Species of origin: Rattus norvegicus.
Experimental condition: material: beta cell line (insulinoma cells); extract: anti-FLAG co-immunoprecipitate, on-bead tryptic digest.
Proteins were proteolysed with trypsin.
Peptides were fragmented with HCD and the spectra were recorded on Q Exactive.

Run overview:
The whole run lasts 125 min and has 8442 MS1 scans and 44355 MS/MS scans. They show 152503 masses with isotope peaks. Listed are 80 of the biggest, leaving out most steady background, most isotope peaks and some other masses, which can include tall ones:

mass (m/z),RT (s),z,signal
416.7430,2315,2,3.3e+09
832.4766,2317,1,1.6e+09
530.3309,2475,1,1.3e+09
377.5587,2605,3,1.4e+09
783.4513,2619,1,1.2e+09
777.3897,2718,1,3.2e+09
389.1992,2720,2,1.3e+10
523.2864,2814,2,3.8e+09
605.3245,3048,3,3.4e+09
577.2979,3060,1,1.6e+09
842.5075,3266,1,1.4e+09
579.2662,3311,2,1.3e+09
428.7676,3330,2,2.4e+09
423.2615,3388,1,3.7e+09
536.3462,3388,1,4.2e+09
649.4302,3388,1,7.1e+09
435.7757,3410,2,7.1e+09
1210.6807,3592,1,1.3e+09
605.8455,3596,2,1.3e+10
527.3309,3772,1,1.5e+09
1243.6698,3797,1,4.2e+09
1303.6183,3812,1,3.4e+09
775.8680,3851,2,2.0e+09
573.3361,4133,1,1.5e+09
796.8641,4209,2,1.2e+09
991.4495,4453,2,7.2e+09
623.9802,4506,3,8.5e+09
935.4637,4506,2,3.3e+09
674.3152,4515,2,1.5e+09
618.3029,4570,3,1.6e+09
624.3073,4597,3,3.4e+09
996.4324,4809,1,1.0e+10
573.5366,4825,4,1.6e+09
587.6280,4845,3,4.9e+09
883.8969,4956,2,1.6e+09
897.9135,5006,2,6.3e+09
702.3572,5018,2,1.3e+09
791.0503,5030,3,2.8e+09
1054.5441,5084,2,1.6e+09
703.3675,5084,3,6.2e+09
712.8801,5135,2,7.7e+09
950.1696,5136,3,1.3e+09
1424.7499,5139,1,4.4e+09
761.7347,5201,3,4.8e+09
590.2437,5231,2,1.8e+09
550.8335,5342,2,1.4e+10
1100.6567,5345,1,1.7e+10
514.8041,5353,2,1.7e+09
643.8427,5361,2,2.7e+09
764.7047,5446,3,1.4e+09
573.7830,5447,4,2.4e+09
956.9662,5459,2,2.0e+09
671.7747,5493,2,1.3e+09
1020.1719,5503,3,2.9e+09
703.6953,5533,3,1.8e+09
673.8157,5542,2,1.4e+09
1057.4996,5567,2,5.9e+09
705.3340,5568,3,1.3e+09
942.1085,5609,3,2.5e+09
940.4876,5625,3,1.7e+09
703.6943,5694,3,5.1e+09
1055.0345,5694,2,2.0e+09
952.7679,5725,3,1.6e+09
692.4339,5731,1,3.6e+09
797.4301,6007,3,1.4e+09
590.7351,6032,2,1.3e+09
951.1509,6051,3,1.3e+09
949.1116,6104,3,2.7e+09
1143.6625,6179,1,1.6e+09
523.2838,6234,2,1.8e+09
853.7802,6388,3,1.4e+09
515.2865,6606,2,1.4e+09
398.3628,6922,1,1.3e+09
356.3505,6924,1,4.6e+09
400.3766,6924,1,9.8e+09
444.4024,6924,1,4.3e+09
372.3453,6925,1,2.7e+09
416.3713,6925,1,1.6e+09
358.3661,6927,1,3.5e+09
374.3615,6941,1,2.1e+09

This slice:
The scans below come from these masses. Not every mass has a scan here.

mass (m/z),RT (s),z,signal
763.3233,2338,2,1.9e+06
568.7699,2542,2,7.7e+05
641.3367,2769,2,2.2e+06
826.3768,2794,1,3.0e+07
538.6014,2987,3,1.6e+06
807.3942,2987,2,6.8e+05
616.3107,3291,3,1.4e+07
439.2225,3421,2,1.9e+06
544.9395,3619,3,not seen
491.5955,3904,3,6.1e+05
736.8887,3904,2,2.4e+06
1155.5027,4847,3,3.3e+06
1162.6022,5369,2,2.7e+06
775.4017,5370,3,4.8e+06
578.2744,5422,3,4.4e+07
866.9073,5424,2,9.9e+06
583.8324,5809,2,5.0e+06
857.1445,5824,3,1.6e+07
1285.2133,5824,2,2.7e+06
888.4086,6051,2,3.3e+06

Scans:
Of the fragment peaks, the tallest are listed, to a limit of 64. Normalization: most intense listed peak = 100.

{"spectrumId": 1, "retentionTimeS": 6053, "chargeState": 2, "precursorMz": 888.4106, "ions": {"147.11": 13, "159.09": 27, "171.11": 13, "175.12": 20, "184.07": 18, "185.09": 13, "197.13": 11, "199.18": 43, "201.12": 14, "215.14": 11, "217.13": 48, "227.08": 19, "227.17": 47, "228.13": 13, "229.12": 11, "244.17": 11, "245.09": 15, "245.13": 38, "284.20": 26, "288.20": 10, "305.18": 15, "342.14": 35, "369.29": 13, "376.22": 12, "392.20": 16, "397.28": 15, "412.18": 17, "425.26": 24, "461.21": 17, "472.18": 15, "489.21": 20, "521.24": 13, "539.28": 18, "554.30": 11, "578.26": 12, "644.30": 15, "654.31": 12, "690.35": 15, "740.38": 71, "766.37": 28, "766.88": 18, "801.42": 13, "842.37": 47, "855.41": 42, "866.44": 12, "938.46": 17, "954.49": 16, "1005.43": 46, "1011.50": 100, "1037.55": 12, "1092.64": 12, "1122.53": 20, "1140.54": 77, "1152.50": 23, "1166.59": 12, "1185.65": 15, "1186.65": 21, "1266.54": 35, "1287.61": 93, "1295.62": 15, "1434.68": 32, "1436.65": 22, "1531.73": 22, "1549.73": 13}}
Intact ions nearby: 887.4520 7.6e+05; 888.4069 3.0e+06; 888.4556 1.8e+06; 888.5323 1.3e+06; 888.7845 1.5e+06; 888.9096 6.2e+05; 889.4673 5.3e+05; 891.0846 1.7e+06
Assignments: 175.12: y1 +R, 288.20: y2 +I, 425.26: y3 +H, 554.30: y4 +E, 740.38: y5 +W, 855.41: y6 +D, 954.49: y7 +V, 1011.50: y8 +G, 1140.54: y9 +E, 1287.61: y10 +F, 644.30: y10²⁺, 1434.68: y11 +F, 1531.73: y12 +P, 766.37: y12²⁺, 245.09: b2 +[Carbamyl]-SN, 342.14: b3 +P, 489.21: b4 +F, 1122.53: y9-H2O, 227.08: b2-H2O, 472.18: b4-NH3, 461.21: a4, 217.13: int PF-CO, 245.13: int PF, 392.20: int PFF, 521.24: int PFFE, 578.26: int PFFEG, 159.09: imm(W)
Peptide call: [Carbamyl]-SNPFFEGVDWEHIR (confidence 0.90)

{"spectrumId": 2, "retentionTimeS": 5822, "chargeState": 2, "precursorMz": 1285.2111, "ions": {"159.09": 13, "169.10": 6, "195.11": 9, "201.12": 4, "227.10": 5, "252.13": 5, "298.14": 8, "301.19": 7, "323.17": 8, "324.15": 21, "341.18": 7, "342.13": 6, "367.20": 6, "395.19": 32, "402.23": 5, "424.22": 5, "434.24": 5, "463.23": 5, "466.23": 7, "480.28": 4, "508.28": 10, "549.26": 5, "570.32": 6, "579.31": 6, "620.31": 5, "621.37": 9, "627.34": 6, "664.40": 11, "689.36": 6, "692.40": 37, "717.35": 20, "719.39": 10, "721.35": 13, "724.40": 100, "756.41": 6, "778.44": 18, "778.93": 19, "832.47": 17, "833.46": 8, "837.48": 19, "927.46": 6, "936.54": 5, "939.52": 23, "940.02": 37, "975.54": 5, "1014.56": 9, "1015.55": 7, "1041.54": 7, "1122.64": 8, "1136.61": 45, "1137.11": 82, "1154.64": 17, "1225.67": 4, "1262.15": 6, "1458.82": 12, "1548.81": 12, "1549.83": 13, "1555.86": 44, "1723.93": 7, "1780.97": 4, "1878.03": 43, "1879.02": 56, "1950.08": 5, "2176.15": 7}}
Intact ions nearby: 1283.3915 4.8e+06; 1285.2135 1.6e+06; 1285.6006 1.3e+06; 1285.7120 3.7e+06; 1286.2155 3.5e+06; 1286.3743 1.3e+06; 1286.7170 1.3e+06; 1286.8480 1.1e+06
Assignments: 301.19: y3 +GPK, 402.23: y4 +T, 570.32: y6 +PA, 627.34: y7 +G, 724.40: y8 +P, 837.48: y9 +I, 936.54: y10 +V, 1122.64: y11 +W, 1458.82: y15, 1555.86: y16 +P, 778.44: y16²⁺, 1723.93: y18 +PA, 1780.97: y19 +G, 1878.03: y20 +P, 939.52: y20²⁺, 1136.61: y24²⁺, 621.37: b6, 692.40: b7 +A, 1014.56: b11, 664.40: a7, 169.10: int AP, 195.11: int PP, 227.10: int PE, 252.13: int PGP, 323.17: int APGP, 324.15: int PPE, 395.19: int APPE, 424.22: int PGPAT, 434.24: int PPPAA, 549.26: int PPEAPG, 159.09: imm(W), 940.02: y20²⁺ M+1, 1137.11: y24²⁺ M+1, 1879.02: y20 M+1
Peptide call: LLAPPEAPGPAPPPAAWVIPGPATGPK (confidence 0.99)

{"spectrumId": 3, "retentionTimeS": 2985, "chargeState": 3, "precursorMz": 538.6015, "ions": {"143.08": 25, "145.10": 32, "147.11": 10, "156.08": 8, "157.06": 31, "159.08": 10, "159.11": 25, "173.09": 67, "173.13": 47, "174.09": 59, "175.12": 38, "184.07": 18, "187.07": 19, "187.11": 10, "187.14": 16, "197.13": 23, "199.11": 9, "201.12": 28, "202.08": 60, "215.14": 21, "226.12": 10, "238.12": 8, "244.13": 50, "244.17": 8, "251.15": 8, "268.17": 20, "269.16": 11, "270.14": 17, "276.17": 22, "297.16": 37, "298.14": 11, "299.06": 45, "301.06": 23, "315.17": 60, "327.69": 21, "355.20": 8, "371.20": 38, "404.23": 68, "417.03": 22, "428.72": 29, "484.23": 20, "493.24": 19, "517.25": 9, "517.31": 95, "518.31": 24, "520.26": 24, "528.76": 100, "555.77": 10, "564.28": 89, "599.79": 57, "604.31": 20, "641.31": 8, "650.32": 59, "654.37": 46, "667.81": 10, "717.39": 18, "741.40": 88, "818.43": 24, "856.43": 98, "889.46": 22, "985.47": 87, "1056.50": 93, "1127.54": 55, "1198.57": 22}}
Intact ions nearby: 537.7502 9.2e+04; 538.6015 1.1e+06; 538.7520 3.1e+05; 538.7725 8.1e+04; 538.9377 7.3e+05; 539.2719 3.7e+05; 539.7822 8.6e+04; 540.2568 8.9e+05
Assignments: 175.12: y1 +R, 276.17: y2 +T, 404.23: y3 +Q, 517.31: y4 +I, 654.37: y5 +H, 327.69: y5²⁺, 741.40: y6 +S, 371.20: y6²⁺, 856.43: y7 +D, 428.72: y7²⁺, 985.47: y8 +E, 493.24: y8²⁺, 1056.50: y9 +A, 528.76: y9²⁺, 1127.54: y10 +A, 564.28: y10²⁺, 1198.57: y11 +A, 599.79: y11²⁺, 650.32: y12²⁺ +T, 202.08: b2 +NS, 315.17: b3 +L, 484.23: y8-H2O²⁺, 641.31: y12-H2O²⁺, 184.07: b2-H2O, 297.16: b3-H2O, 298.14: b3-NH3, 174.09: a2, 143.08: int AA, 145.10: int TA-CO, 173.09: int TA, 173.13: int SL-CO, 187.14: int LT-CO, 197.13: int LT-H2O, 201.12: int SL, 215.14: int LT, 226.12: int TAA-H2O, 244.13: int TAA, 251.15: int HI
Peptide call: NSLTAAAEDSHIQTR (confidence 0.99)

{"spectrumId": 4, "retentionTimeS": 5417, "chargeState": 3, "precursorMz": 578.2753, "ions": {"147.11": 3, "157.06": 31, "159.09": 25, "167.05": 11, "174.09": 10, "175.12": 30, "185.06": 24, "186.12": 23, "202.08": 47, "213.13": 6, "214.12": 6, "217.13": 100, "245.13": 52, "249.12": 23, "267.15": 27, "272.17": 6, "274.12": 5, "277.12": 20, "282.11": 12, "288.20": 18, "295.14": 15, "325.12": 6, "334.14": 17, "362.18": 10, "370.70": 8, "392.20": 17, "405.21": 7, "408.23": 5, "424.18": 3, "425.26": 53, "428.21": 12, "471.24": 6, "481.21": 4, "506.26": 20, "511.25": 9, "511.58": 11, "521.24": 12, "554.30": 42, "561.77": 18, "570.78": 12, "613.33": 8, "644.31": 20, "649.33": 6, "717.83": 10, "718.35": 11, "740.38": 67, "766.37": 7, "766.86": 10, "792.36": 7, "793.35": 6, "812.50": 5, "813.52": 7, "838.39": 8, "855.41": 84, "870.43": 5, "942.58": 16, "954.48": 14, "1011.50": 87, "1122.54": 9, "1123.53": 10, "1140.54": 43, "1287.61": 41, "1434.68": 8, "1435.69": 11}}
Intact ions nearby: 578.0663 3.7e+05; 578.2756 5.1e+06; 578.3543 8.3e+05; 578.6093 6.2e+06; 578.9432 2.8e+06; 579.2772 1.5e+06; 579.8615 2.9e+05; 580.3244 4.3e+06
Against scan 1, the neutral mass is about 43.00 Da lighter. Recurring here: that scan's y6, y7, y8, y9, y10, y10²⁺, y11 and y12²⁺. Shifted by that mass: scan 1's b2 to 202.08.
Assignments: 175.12: y1 +R, 288.20: y2 +I, 425.26: y3 +H, 213.13: y3²⁺, 554.30: y4 +E, 740.38: y5 +W, 370.70: y5²⁺, 855.41: y6 +D, 428.21: y6²⁺, 954.48: y7 +V, 1011.50: y8 +G, 506.26: y8²⁺, 1140.54: y9 +E, 570.78: y9²⁺, 1287.61: y10 +F, 644.31: y10²⁺, 1434.68: y11 +F, 766.37: y12²⁺ +P, 511.25: y12³⁺, 202.08: b2 +SN, 408.23: y3-NH3, 362.18: y5-NH3²⁺, 838.39: y6-NH3, 1122.54: y9-H2O, 561.77: y9-H2O²⁺, 185.06: b2-NH3, 282.11: b3-NH3, 174.09: a2, 217.13: int PF-CO, 245.13: int PF, 249.12: int FE-CO, 267.15: int FF-CO, 277.12: int FE, 295.14: int FF, 334.14: int FEG, 392.20: int PFF, 424.18: int FFE, 481.21: int FFEG, 521.24: int PFFE, 159.09: imm(W), 511.58: y12³⁺ M+1, 766.86: y12²⁺ M+1, 1123.53: y9-H2O M+1, 1435.69: y11 M+1
Peptide call: SNPFFEGVDWEHIR (confidence 0.99)

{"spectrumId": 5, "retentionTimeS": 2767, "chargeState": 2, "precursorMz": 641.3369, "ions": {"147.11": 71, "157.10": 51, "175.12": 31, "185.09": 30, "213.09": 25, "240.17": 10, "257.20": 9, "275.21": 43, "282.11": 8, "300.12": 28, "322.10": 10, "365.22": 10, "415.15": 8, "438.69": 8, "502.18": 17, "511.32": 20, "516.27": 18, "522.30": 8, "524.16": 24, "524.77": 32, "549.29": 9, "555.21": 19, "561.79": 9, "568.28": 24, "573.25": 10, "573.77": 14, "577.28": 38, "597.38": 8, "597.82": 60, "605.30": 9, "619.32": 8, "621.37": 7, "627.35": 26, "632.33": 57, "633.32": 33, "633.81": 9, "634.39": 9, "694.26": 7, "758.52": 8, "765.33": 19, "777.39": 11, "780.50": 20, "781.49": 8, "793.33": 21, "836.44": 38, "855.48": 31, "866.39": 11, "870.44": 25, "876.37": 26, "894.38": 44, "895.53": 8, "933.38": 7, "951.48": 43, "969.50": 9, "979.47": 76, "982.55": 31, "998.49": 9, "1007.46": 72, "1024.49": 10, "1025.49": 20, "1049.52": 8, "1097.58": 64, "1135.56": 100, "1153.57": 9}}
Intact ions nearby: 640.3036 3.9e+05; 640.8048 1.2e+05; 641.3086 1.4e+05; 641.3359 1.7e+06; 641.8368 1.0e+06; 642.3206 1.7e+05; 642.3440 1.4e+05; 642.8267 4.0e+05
Assignments: 147.11: y1 +K, 275.21: y2 +K, 758.52: y7, 895.53: y8 +D[Cation:Na], 982.55: y9 +S, 1097.58: y10 +D, 549.29: y10²⁺, 597.82: y11²⁺ +P, 185.09: b2 +SP, 300.12: b3 +D, 524.16: b5 +SD[Cation:Na], 694.26: b7 +VA, 793.33: b8 +V, 894.38: b9 +T, 1007.46: b10 +L, 1135.56: b11 +K, 568.28: b11²⁺, 257.20: y2-H2O, 282.11: b3-H2O, 876.37: b9-H2O, 157.10: a2, 765.33: a8, 866.39: a9, 979.47: a10, 632.33: parent-H2O²⁺, 213.09: int PD
Peptide call: SPDSDVAVTLKK with a sodium ion in place of a proton (+21.982 Da); the site is not settled (confidence 0.90)

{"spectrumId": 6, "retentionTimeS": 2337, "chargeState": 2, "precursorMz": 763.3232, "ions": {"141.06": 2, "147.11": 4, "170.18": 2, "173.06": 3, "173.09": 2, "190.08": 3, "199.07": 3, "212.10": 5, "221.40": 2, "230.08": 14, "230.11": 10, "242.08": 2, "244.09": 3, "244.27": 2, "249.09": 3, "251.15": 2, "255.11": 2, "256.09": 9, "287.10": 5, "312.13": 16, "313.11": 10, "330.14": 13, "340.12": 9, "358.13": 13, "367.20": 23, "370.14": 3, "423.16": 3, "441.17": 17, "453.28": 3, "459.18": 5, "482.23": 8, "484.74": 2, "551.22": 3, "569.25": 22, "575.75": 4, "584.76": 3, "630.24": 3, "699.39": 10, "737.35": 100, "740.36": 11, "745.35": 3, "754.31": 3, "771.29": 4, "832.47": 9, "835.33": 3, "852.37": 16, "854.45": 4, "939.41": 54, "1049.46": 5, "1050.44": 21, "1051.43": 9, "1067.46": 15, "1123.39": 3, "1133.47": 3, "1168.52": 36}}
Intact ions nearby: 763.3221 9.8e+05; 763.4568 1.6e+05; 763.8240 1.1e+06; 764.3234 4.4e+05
Assignments: 147.11: y1 +K, 367.20: y3 +GY, 482.23: y4 +D, 569.25: y5 +S, 737.35: y7 +PA, 852.37: y8 +D, 939.41: y9 +S, 1067.46: y10 +Q, 1168.52: y11 +T, 584.76: y11²⁺, 230.08: b3 +GGD, 287.10: b4 +G, 358.13: b5 +A, 459.18: b6 +T, 835.33: y8-NH3, 1049.46: y10-H2O, 1050.44: y10-NH3, 575.75: y11-H2O²⁺, 340.12: b5-H2O, 441.17: b6-H2O, 771.29: b9-H2O, 330.14: a5, 754.31: parent-H2O²⁺, 173.06: int GD, 173.09: int AT, 212.10: int TQ-H2O, 230.11: int TQ, 244.09: int DGA
Peptide call: GGDGATQSDPASDGYK (confidence 0.99)

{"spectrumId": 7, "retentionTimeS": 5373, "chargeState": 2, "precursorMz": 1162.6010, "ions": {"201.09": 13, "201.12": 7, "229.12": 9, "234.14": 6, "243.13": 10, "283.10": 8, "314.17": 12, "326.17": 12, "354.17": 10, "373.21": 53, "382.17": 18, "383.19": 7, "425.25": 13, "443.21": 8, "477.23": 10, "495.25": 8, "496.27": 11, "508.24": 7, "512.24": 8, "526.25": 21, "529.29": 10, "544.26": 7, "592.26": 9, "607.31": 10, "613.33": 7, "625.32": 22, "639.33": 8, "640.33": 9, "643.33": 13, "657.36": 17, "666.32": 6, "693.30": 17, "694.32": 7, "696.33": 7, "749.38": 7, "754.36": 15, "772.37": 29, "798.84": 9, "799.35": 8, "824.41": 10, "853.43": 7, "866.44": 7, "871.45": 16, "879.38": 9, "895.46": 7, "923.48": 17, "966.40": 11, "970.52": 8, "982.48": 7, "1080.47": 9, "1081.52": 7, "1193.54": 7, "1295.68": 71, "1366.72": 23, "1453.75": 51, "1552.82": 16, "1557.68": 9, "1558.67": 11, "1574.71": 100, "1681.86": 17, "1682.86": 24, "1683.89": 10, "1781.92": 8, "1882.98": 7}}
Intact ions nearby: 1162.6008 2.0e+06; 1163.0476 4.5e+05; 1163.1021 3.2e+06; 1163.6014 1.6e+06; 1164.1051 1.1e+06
Assignments: 373.21: y3 +PEK, 529.29: y5 +GV, 657.36: y6 +Q, 970.52: y9 +VVD, 1295.68: y12 +PVE, 1366.72: y13 +A, 1681.86: y16 +EVS, 201.09: b2 +EA, 314.17: b3 +L, 443.21: b4 +E, 544.26: b5 +T, 643.33: b6 +V, 772.37: b7 +E, 871.45: b8 +V, 1453.75: b14, 1552.82: b15 +V, 640.33: y6-NH3, 526.25: b5-H2O, 625.32: b6-H2O, 754.36: b7-H2O, 853.43: b8-H2O, 201.12: int TV, 229.12: int VE, 243.13: int LE, 326.17: int PVE, 383.19: int GVPE, 639.33: int PVEVVD, 1682.86: y16 M+1
Peptide call: EALETVEVSAPVEVVDQGVPEK (confidence 0.99)

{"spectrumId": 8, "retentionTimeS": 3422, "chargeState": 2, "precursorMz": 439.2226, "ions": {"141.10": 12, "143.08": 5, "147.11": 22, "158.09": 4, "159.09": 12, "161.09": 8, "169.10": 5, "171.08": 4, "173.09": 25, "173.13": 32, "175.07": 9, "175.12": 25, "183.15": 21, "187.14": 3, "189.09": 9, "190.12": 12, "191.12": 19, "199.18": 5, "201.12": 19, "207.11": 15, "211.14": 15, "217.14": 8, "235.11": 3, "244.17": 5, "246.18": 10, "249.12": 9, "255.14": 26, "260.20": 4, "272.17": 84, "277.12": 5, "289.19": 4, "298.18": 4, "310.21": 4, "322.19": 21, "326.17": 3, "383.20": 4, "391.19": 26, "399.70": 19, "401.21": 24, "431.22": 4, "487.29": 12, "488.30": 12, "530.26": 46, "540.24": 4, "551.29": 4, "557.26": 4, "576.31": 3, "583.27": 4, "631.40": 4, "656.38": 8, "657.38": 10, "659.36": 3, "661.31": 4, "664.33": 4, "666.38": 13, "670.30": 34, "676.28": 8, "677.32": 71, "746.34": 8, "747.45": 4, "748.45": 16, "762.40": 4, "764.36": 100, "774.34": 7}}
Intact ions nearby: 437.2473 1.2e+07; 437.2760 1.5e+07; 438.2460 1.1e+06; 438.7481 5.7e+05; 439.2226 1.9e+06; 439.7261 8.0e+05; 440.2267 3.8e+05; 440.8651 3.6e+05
Assignments: 175.12: y1 +R, 272.17: y2 +P, 401.21: y3 +E, 530.26: y4 +E, 677.32: y5 +F, 764.36: y6 +S, 201.12: b2 +LS, 158.09: y1-NH3, 255.14: y2-NH3, 383.20: y3-H2O, 746.34: y6-H2O, 173.13: a2, 207.11: int SF-CO, 235.11: int SF, 249.12: int FE-CO, 277.12: int FE
Peptide call: LSFEEPR (confidence 0.99)

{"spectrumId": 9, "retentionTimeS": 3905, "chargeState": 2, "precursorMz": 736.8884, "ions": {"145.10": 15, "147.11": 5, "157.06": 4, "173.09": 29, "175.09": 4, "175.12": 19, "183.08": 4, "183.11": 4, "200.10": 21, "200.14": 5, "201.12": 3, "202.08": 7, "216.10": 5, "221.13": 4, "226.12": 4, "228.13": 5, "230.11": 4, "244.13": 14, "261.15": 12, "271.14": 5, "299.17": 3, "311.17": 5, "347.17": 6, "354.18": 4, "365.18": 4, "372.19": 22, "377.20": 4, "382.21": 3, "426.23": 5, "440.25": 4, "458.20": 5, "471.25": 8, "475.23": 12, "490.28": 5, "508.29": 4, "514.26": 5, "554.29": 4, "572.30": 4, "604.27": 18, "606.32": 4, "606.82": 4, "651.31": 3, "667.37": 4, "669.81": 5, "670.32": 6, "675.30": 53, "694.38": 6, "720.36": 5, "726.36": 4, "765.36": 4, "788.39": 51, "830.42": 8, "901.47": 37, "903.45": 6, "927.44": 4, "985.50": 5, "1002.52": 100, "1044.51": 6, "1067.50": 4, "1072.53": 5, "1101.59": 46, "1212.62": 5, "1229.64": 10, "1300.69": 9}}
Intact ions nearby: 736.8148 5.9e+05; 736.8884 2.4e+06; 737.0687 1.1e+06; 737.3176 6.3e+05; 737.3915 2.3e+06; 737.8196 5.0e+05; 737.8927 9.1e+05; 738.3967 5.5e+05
Assignments: 175.12: y1 +R, 347.17: y3 +GD, 475.23: y4 +Q, 604.27: y5 +E, 675.30: y6 +A, 788.39: y7 +L, 901.47: y8 +L, 1002.52: y9 +T, 1101.59: y10 +V, 1229.64: y11 +Q, 1300.69: y12 +A, 173.09: b2 +TA, 244.13: b3 +A, 372.19: b4 +Q, 471.25: b5 +V, 572.30: b6 +T, 458.20: y4-NH3, 985.50: y9-NH3, 1212.62: y11-NH3, 606.32: y11-H2O²⁺, 606.82: y11-NH3²⁺, 226.12: b3-H2O, 354.18: b4-H2O, 554.29: b6-H2O, 667.37: b7-H2O, 145.10: a2, 183.11: int VT-H2O, 200.10: int AQ, 200.14: int QV-CO, 201.12: int VT, 228.13: int QV, 271.14: int AAQ, 299.17: int AQV
Peptide call: TAAQVTLLAEQGDR (confidence 0.99)

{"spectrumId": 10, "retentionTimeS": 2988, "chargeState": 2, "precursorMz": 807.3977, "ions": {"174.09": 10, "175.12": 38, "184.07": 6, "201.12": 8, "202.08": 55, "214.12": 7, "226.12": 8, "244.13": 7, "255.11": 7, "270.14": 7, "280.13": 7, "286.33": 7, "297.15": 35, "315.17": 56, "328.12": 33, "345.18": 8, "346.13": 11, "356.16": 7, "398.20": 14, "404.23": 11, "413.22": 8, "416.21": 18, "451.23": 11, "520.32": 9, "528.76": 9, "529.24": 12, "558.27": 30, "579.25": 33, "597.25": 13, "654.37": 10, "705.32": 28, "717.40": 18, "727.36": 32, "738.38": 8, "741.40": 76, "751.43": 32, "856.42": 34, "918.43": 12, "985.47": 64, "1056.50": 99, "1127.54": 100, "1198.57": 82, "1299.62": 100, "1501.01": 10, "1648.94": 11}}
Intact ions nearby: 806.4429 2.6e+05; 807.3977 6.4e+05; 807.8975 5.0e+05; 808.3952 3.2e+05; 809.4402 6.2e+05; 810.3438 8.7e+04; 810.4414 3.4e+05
Same neutral mass as scan 3, in a different charge state and at about the same time. Recurring here: that scan's y5, y6, y7, y8, y9, y9²⁺, y10 and y11.
Assignments: 175.12: y1 +R, 404.23: y3 +QT, 654.37: y5 +HI, 741.40: y6 +S, 856.42: y7 +D, 985.47: y8 +E, 1056.50: y9 +A, 528.76: y9²⁺, 1127.54: y10 +A, 1198.57: y11 +A, 1299.62: y12 +T, 202.08: b2 +NS, 315.17: b3 +L, 416.21: b4 +T, 184.07: b2-H2O, 297.15: b3-H2O, 398.20: b4-H2O, 174.09: a2, 201.12: int SL, 214.12: int AAA, 226.12: int TAA-H2O, 244.13: int TAA
Peptide call: NSLTAAAEDSHIQTR (confidence 0.99)

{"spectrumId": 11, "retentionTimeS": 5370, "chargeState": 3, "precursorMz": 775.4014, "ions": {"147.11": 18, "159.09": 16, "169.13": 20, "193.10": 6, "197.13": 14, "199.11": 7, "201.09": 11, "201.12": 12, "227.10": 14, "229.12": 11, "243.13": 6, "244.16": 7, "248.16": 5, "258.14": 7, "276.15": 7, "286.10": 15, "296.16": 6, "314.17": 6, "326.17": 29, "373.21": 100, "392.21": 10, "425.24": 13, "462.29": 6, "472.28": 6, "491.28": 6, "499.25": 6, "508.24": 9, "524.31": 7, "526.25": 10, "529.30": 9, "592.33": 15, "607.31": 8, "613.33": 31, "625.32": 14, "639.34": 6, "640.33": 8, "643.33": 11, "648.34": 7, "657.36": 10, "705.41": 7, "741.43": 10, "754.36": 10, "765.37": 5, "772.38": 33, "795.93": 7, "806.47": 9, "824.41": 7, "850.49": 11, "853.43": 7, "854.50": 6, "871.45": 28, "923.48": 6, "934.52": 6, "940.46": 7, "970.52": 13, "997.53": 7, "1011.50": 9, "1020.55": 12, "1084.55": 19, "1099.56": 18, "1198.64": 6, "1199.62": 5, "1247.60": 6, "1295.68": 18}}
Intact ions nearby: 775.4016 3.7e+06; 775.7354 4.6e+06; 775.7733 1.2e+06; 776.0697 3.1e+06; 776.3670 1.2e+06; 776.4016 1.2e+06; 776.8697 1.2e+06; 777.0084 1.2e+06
The same neutral mass as scan 7, in a different charge state and at about the same time. Recurring here: that scan's b6, b7, b8, y3, y5, y6, y9 and y12.
Assignments: 147.11: y1 +K, 276.15: y2 +E, 373.21: y3 +P, 472.28: y4 +V, 529.30: y5 +G, 657.36: y6 +Q, 970.52: y9 +VVD, 1099.56: y10 +E, 1198.64: y11 +V, 1295.68: y12 +P, 648.34: y12²⁺, 201.09: b2 +EA, 314.17: b3 +L, 643.33: b6 +ETV, 772.38: b7 +E, 871.45: b8 +V, 258.14: y2-H2O, 639.34: y6-H2O, 640.33: y6-NH3, 296.16: b3-H2O, 526.25: b5-H2O, 625.32: b6-H2O, 754.36: b7-H2O, 853.43: b8-H2O, 940.46: b9-H2O, 1011.50: b10-H2O, 169.13: int PV-CO, 197.13: int PV, 199.11: int PE-CO, 201.12: int TV, 227.10: int PE, 229.12: int VE, 243.13: int LE, 326.17: int PVE
Peptide call: EALETVEVSAPVEVVDQGVPEK (confidence 0.99)

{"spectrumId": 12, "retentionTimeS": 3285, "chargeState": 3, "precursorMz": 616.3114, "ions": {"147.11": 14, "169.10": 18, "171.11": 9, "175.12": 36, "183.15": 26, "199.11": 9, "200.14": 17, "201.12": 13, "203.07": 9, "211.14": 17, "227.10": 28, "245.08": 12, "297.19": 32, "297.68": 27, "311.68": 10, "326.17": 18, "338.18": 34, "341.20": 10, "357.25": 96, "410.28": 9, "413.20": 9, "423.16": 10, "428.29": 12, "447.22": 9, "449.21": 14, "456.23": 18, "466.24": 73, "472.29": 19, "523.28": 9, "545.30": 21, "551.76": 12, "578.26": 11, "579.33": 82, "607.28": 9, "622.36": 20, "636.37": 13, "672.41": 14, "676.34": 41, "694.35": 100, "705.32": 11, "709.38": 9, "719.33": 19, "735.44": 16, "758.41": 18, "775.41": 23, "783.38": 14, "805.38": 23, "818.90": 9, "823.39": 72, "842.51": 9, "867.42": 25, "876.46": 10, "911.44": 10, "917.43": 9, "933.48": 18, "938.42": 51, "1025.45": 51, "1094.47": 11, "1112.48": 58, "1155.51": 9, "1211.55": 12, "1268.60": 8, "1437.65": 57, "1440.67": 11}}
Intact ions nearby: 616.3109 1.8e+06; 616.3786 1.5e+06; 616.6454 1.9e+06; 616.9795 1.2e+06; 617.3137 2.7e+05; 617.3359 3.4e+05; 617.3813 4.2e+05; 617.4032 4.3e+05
Assignments: 175.12: y1 +R, 338.18: y2 +Y, 466.24: y3 +Q, 579.33: y4 +I, 694.35: y5 +D, 823.39: y6 +E, 938.42: y7 +D, 1025.45: y8 +S, 1112.48: y9 +S, 1211.55: y10 +V, 1437.65: y12 +PE, 719.33: y12²⁺, 783.38: y13²⁺ +K, 818.90: y14²⁺ +A, 867.42: y15²⁺ +P, 211.14: b2 +LP, 410.28: b4 +AK, 636.37: b6 +PE, 735.44: b7 +V, 1268.60: b12, 449.21: y3-NH3, 676.34: y5-H2O, 805.38: y6-H2O, 1094.47: y9-H2O, 183.15: a2, 169.10: int PA, 199.11: int PE-CO, 200.14: int AK, 203.07: int SD, 227.10: int PE, 245.08: int DE, 297.19: int PAK, 326.17: int PEV, 413.20: int PEVS, 622.36: int PAKPEV
Peptide call: LPAKPEVSSDEDIQYR (confidence 0.99)

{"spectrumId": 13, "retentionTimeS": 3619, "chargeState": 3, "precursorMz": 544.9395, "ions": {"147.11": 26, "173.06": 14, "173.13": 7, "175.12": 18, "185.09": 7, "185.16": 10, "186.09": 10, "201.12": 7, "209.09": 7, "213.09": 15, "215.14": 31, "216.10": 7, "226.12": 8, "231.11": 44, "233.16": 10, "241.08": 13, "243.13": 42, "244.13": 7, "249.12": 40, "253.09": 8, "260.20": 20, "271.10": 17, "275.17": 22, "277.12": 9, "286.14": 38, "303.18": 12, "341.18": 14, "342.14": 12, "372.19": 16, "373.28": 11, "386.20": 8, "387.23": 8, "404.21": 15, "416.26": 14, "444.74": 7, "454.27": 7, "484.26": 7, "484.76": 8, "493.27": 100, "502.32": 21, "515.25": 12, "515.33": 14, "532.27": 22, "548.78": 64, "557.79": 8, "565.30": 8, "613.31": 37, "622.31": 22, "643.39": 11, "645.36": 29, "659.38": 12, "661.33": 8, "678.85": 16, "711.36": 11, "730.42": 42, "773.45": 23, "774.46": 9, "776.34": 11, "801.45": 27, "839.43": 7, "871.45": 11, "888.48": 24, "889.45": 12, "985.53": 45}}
Assignments: 147.11: y1 +K, 275.17: y3 +GA, 404.21: y4 +E, 532.27: y5 +Q, 645.36: y6 +L, 773.45: y7 +K, 387.23: y7²⁺, 888.48: y8 +D, 444.74: y8²⁺, 985.53: y9 +P, 493.27: y9²⁺, 557.79: y10²⁺ +E, 622.31: y11²⁺ +E, 678.85: y12²⁺ +L, 277.12: b2 +EF, 201.12: y2-NH3, 386.20: y4-H2O, 515.25: y5-NH3, 871.45: y8-NH3, 484.26: y9-H2O²⁺, 484.76: y9-NH3²⁺, 548.78: y10-H2O²⁺, 613.31: y11-H2O²⁺, 372.19: b3-H2O, 249.12: a2, 185.09: int PD-CO, 213.09: int PD, 215.14: int LE-CO, 243.13: int LE, 244.13: int DK, 341.18: int PDK, 454.27: int PDKL, 711.36: int PDKLQE
Peptide call: EFLEEPDKLQEGAK (confidence 0.90)

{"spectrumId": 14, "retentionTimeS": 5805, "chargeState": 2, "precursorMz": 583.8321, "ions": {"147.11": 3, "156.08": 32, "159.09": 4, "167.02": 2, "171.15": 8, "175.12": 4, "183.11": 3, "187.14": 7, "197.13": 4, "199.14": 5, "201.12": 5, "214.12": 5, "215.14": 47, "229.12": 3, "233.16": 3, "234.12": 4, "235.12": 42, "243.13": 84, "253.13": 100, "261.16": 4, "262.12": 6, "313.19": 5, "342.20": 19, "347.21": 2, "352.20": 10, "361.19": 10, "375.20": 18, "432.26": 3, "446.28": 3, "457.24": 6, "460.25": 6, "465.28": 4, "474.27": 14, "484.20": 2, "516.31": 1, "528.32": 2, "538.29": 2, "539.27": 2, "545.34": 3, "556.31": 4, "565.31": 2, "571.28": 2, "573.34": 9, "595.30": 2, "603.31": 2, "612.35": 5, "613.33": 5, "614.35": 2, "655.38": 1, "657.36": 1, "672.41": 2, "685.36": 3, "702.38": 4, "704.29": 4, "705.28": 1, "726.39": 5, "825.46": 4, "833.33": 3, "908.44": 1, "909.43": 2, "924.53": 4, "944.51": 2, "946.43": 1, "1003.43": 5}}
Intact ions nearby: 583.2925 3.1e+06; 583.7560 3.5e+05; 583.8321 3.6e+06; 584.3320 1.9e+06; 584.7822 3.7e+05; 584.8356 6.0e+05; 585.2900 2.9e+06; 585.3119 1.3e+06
Assignments: 156.08: y1 +H, 253.13: y2 +P, 352.20: y3 +V, 465.28: y4 +L, 612.35: y5 +F, 726.39: y6 +N, 825.46: y7 +V, 924.53: y8 +V, 243.13: b2 +IE, 342.20: b3 +V, 702.38: b6 +VNF, 235.12: y2-H2O, 538.29: b5-NH3, 685.36: b6-NH3, 215.14: a2, 171.15: int VV-CO, 197.13: int VP, 199.14: int VV, 201.12: int EV-CO, 214.12: int VN, 229.12: int EV, 233.16: int FL-CO, 234.12: int NF-CO, 261.16: int FL, 262.12: int NF, 313.19: int VVN, 361.19: int VNF, 375.20: int NFL, 460.25: int VVNF, 474.27: int VNFL
Peptide call: IEVVNFLVPH (confidence 0.99)

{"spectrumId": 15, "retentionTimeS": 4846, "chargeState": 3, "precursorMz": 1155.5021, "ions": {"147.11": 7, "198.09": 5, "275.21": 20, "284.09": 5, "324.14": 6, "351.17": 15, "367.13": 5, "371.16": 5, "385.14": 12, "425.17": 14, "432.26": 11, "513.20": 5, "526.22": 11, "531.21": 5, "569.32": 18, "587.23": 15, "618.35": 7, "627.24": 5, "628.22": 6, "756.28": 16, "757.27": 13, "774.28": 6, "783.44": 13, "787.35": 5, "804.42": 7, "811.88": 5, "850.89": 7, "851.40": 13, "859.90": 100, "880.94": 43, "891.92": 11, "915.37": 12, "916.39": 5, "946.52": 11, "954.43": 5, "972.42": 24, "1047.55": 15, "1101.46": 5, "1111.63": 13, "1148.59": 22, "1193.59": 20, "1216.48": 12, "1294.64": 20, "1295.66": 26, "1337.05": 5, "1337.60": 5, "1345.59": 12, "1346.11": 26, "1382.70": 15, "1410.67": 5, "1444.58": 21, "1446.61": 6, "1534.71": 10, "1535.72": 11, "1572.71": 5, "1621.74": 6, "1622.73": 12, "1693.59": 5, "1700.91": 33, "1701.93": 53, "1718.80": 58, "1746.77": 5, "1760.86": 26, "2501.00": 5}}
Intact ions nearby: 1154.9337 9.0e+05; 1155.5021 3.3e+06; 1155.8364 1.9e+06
Assignments: 147.11: y1 +K, 275.21: y2 +K, 618.35: y5 +DLD, 804.42: y6 +W, 1193.59: y9 +PYE, 1294.64: y10 +T, 1621.74: y13 +PDD, 1718.80: y14 +P, 859.90: y14²⁺, 1345.59: y24²⁺, 531.21: b5, 774.28: b7 +NE, 850.89: y14-H2O²⁺, 851.40: y14-NH3²⁺, 1572.71: y28-H2O²⁺, 284.09: b3-H2O, 385.14: b4-H2O, 513.20: b5-H2O, 627.24: b6-H2O, 628.22: b6-NH3, 756.28: b7-H2O, 757.27: b7-NH3, 371.16: int EPSG, 425.17: int PPDD, 526.22: int PPDDT, 587.23: int PSGETD, 1622.73: y13 M+1
Peptide call: EGDTQNEPSGETDSLGQPPDDTPYEWDLDKK with an M+1 precursor (confidence 0.85)

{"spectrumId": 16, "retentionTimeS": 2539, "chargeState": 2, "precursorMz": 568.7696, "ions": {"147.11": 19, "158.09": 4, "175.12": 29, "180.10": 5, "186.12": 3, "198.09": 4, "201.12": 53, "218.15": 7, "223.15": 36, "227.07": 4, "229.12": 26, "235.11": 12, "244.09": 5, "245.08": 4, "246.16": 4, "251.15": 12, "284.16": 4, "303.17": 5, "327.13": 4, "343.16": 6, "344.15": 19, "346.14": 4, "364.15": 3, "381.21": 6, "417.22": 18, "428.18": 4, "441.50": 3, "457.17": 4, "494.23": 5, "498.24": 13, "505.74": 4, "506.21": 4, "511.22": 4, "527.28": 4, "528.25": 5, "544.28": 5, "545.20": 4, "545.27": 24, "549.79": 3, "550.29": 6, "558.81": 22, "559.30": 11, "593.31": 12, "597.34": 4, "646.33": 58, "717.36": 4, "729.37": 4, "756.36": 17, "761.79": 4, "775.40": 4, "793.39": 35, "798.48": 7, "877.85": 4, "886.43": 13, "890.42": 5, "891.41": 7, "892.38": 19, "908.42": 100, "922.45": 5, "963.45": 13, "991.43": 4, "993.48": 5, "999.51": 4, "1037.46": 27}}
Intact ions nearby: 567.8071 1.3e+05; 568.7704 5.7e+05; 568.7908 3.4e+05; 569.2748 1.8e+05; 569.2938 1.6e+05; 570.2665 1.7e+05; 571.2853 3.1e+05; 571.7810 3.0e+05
Assignments: 175.12: y1 +R, 303.17: y2 +Q, 417.22: y3 +N, 545.27: y4 +Q, 646.33: y5 +T, 793.39: y6 +F, 908.42: y7 +D, 1037.46: y8 +E, 229.12: b2 +VE, 344.15: b3 +D, 158.09: y1-NH3, 528.25: y4-NH3, 890.42: y7-H2O, 201.12: a2, 227.07: int ED-H2O, 245.08: int ED, 346.14: int DFT-H2O, 364.15: int DFT
Peptide call: VEDFTQNQR (confidence 0.99)

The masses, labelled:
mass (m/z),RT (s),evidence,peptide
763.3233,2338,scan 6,GGDGATQSDPASDGYK
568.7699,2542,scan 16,VEDFTQNQR
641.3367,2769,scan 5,SPDSDVAVTLKK with a sodium ion in place of a proton (+21.982 Da); the site is not settled
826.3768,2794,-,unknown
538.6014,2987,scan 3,NSLTAAAEDSHIQTR
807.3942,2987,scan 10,NSLTAAAEDSHIQTR
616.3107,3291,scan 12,LPAKPEVSSDEDIQYR
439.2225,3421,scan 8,LSFEEPR
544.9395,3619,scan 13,EFLEEPDKLQEGAK
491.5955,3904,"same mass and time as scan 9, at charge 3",TAAQVTLLAEQGDR
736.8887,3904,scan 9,TAAQVTLLAEQGDR
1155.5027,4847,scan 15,EGDTQNEPSGETDSLGQPPDDTPYEWDLDKK with an M+1 precursor
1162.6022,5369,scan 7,EALETVEVSAPVEVVDQGVPEK
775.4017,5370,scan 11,EALETVEVSAPVEVVDQGVPEK
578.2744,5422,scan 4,SNPFFEGVDWEHIR
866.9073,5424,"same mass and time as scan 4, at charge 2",SNPFFEGVDWEHIR
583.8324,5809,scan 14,IEVVNFLVPH
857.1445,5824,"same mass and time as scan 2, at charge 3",LLAPPEAPGPAPPPAAWVIPGPATGPK
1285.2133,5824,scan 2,LLAPPEAPGPAPPPAAWVIPGPATGPK
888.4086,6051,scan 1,[Carbamyl]-SNPFFEGVDWEHIR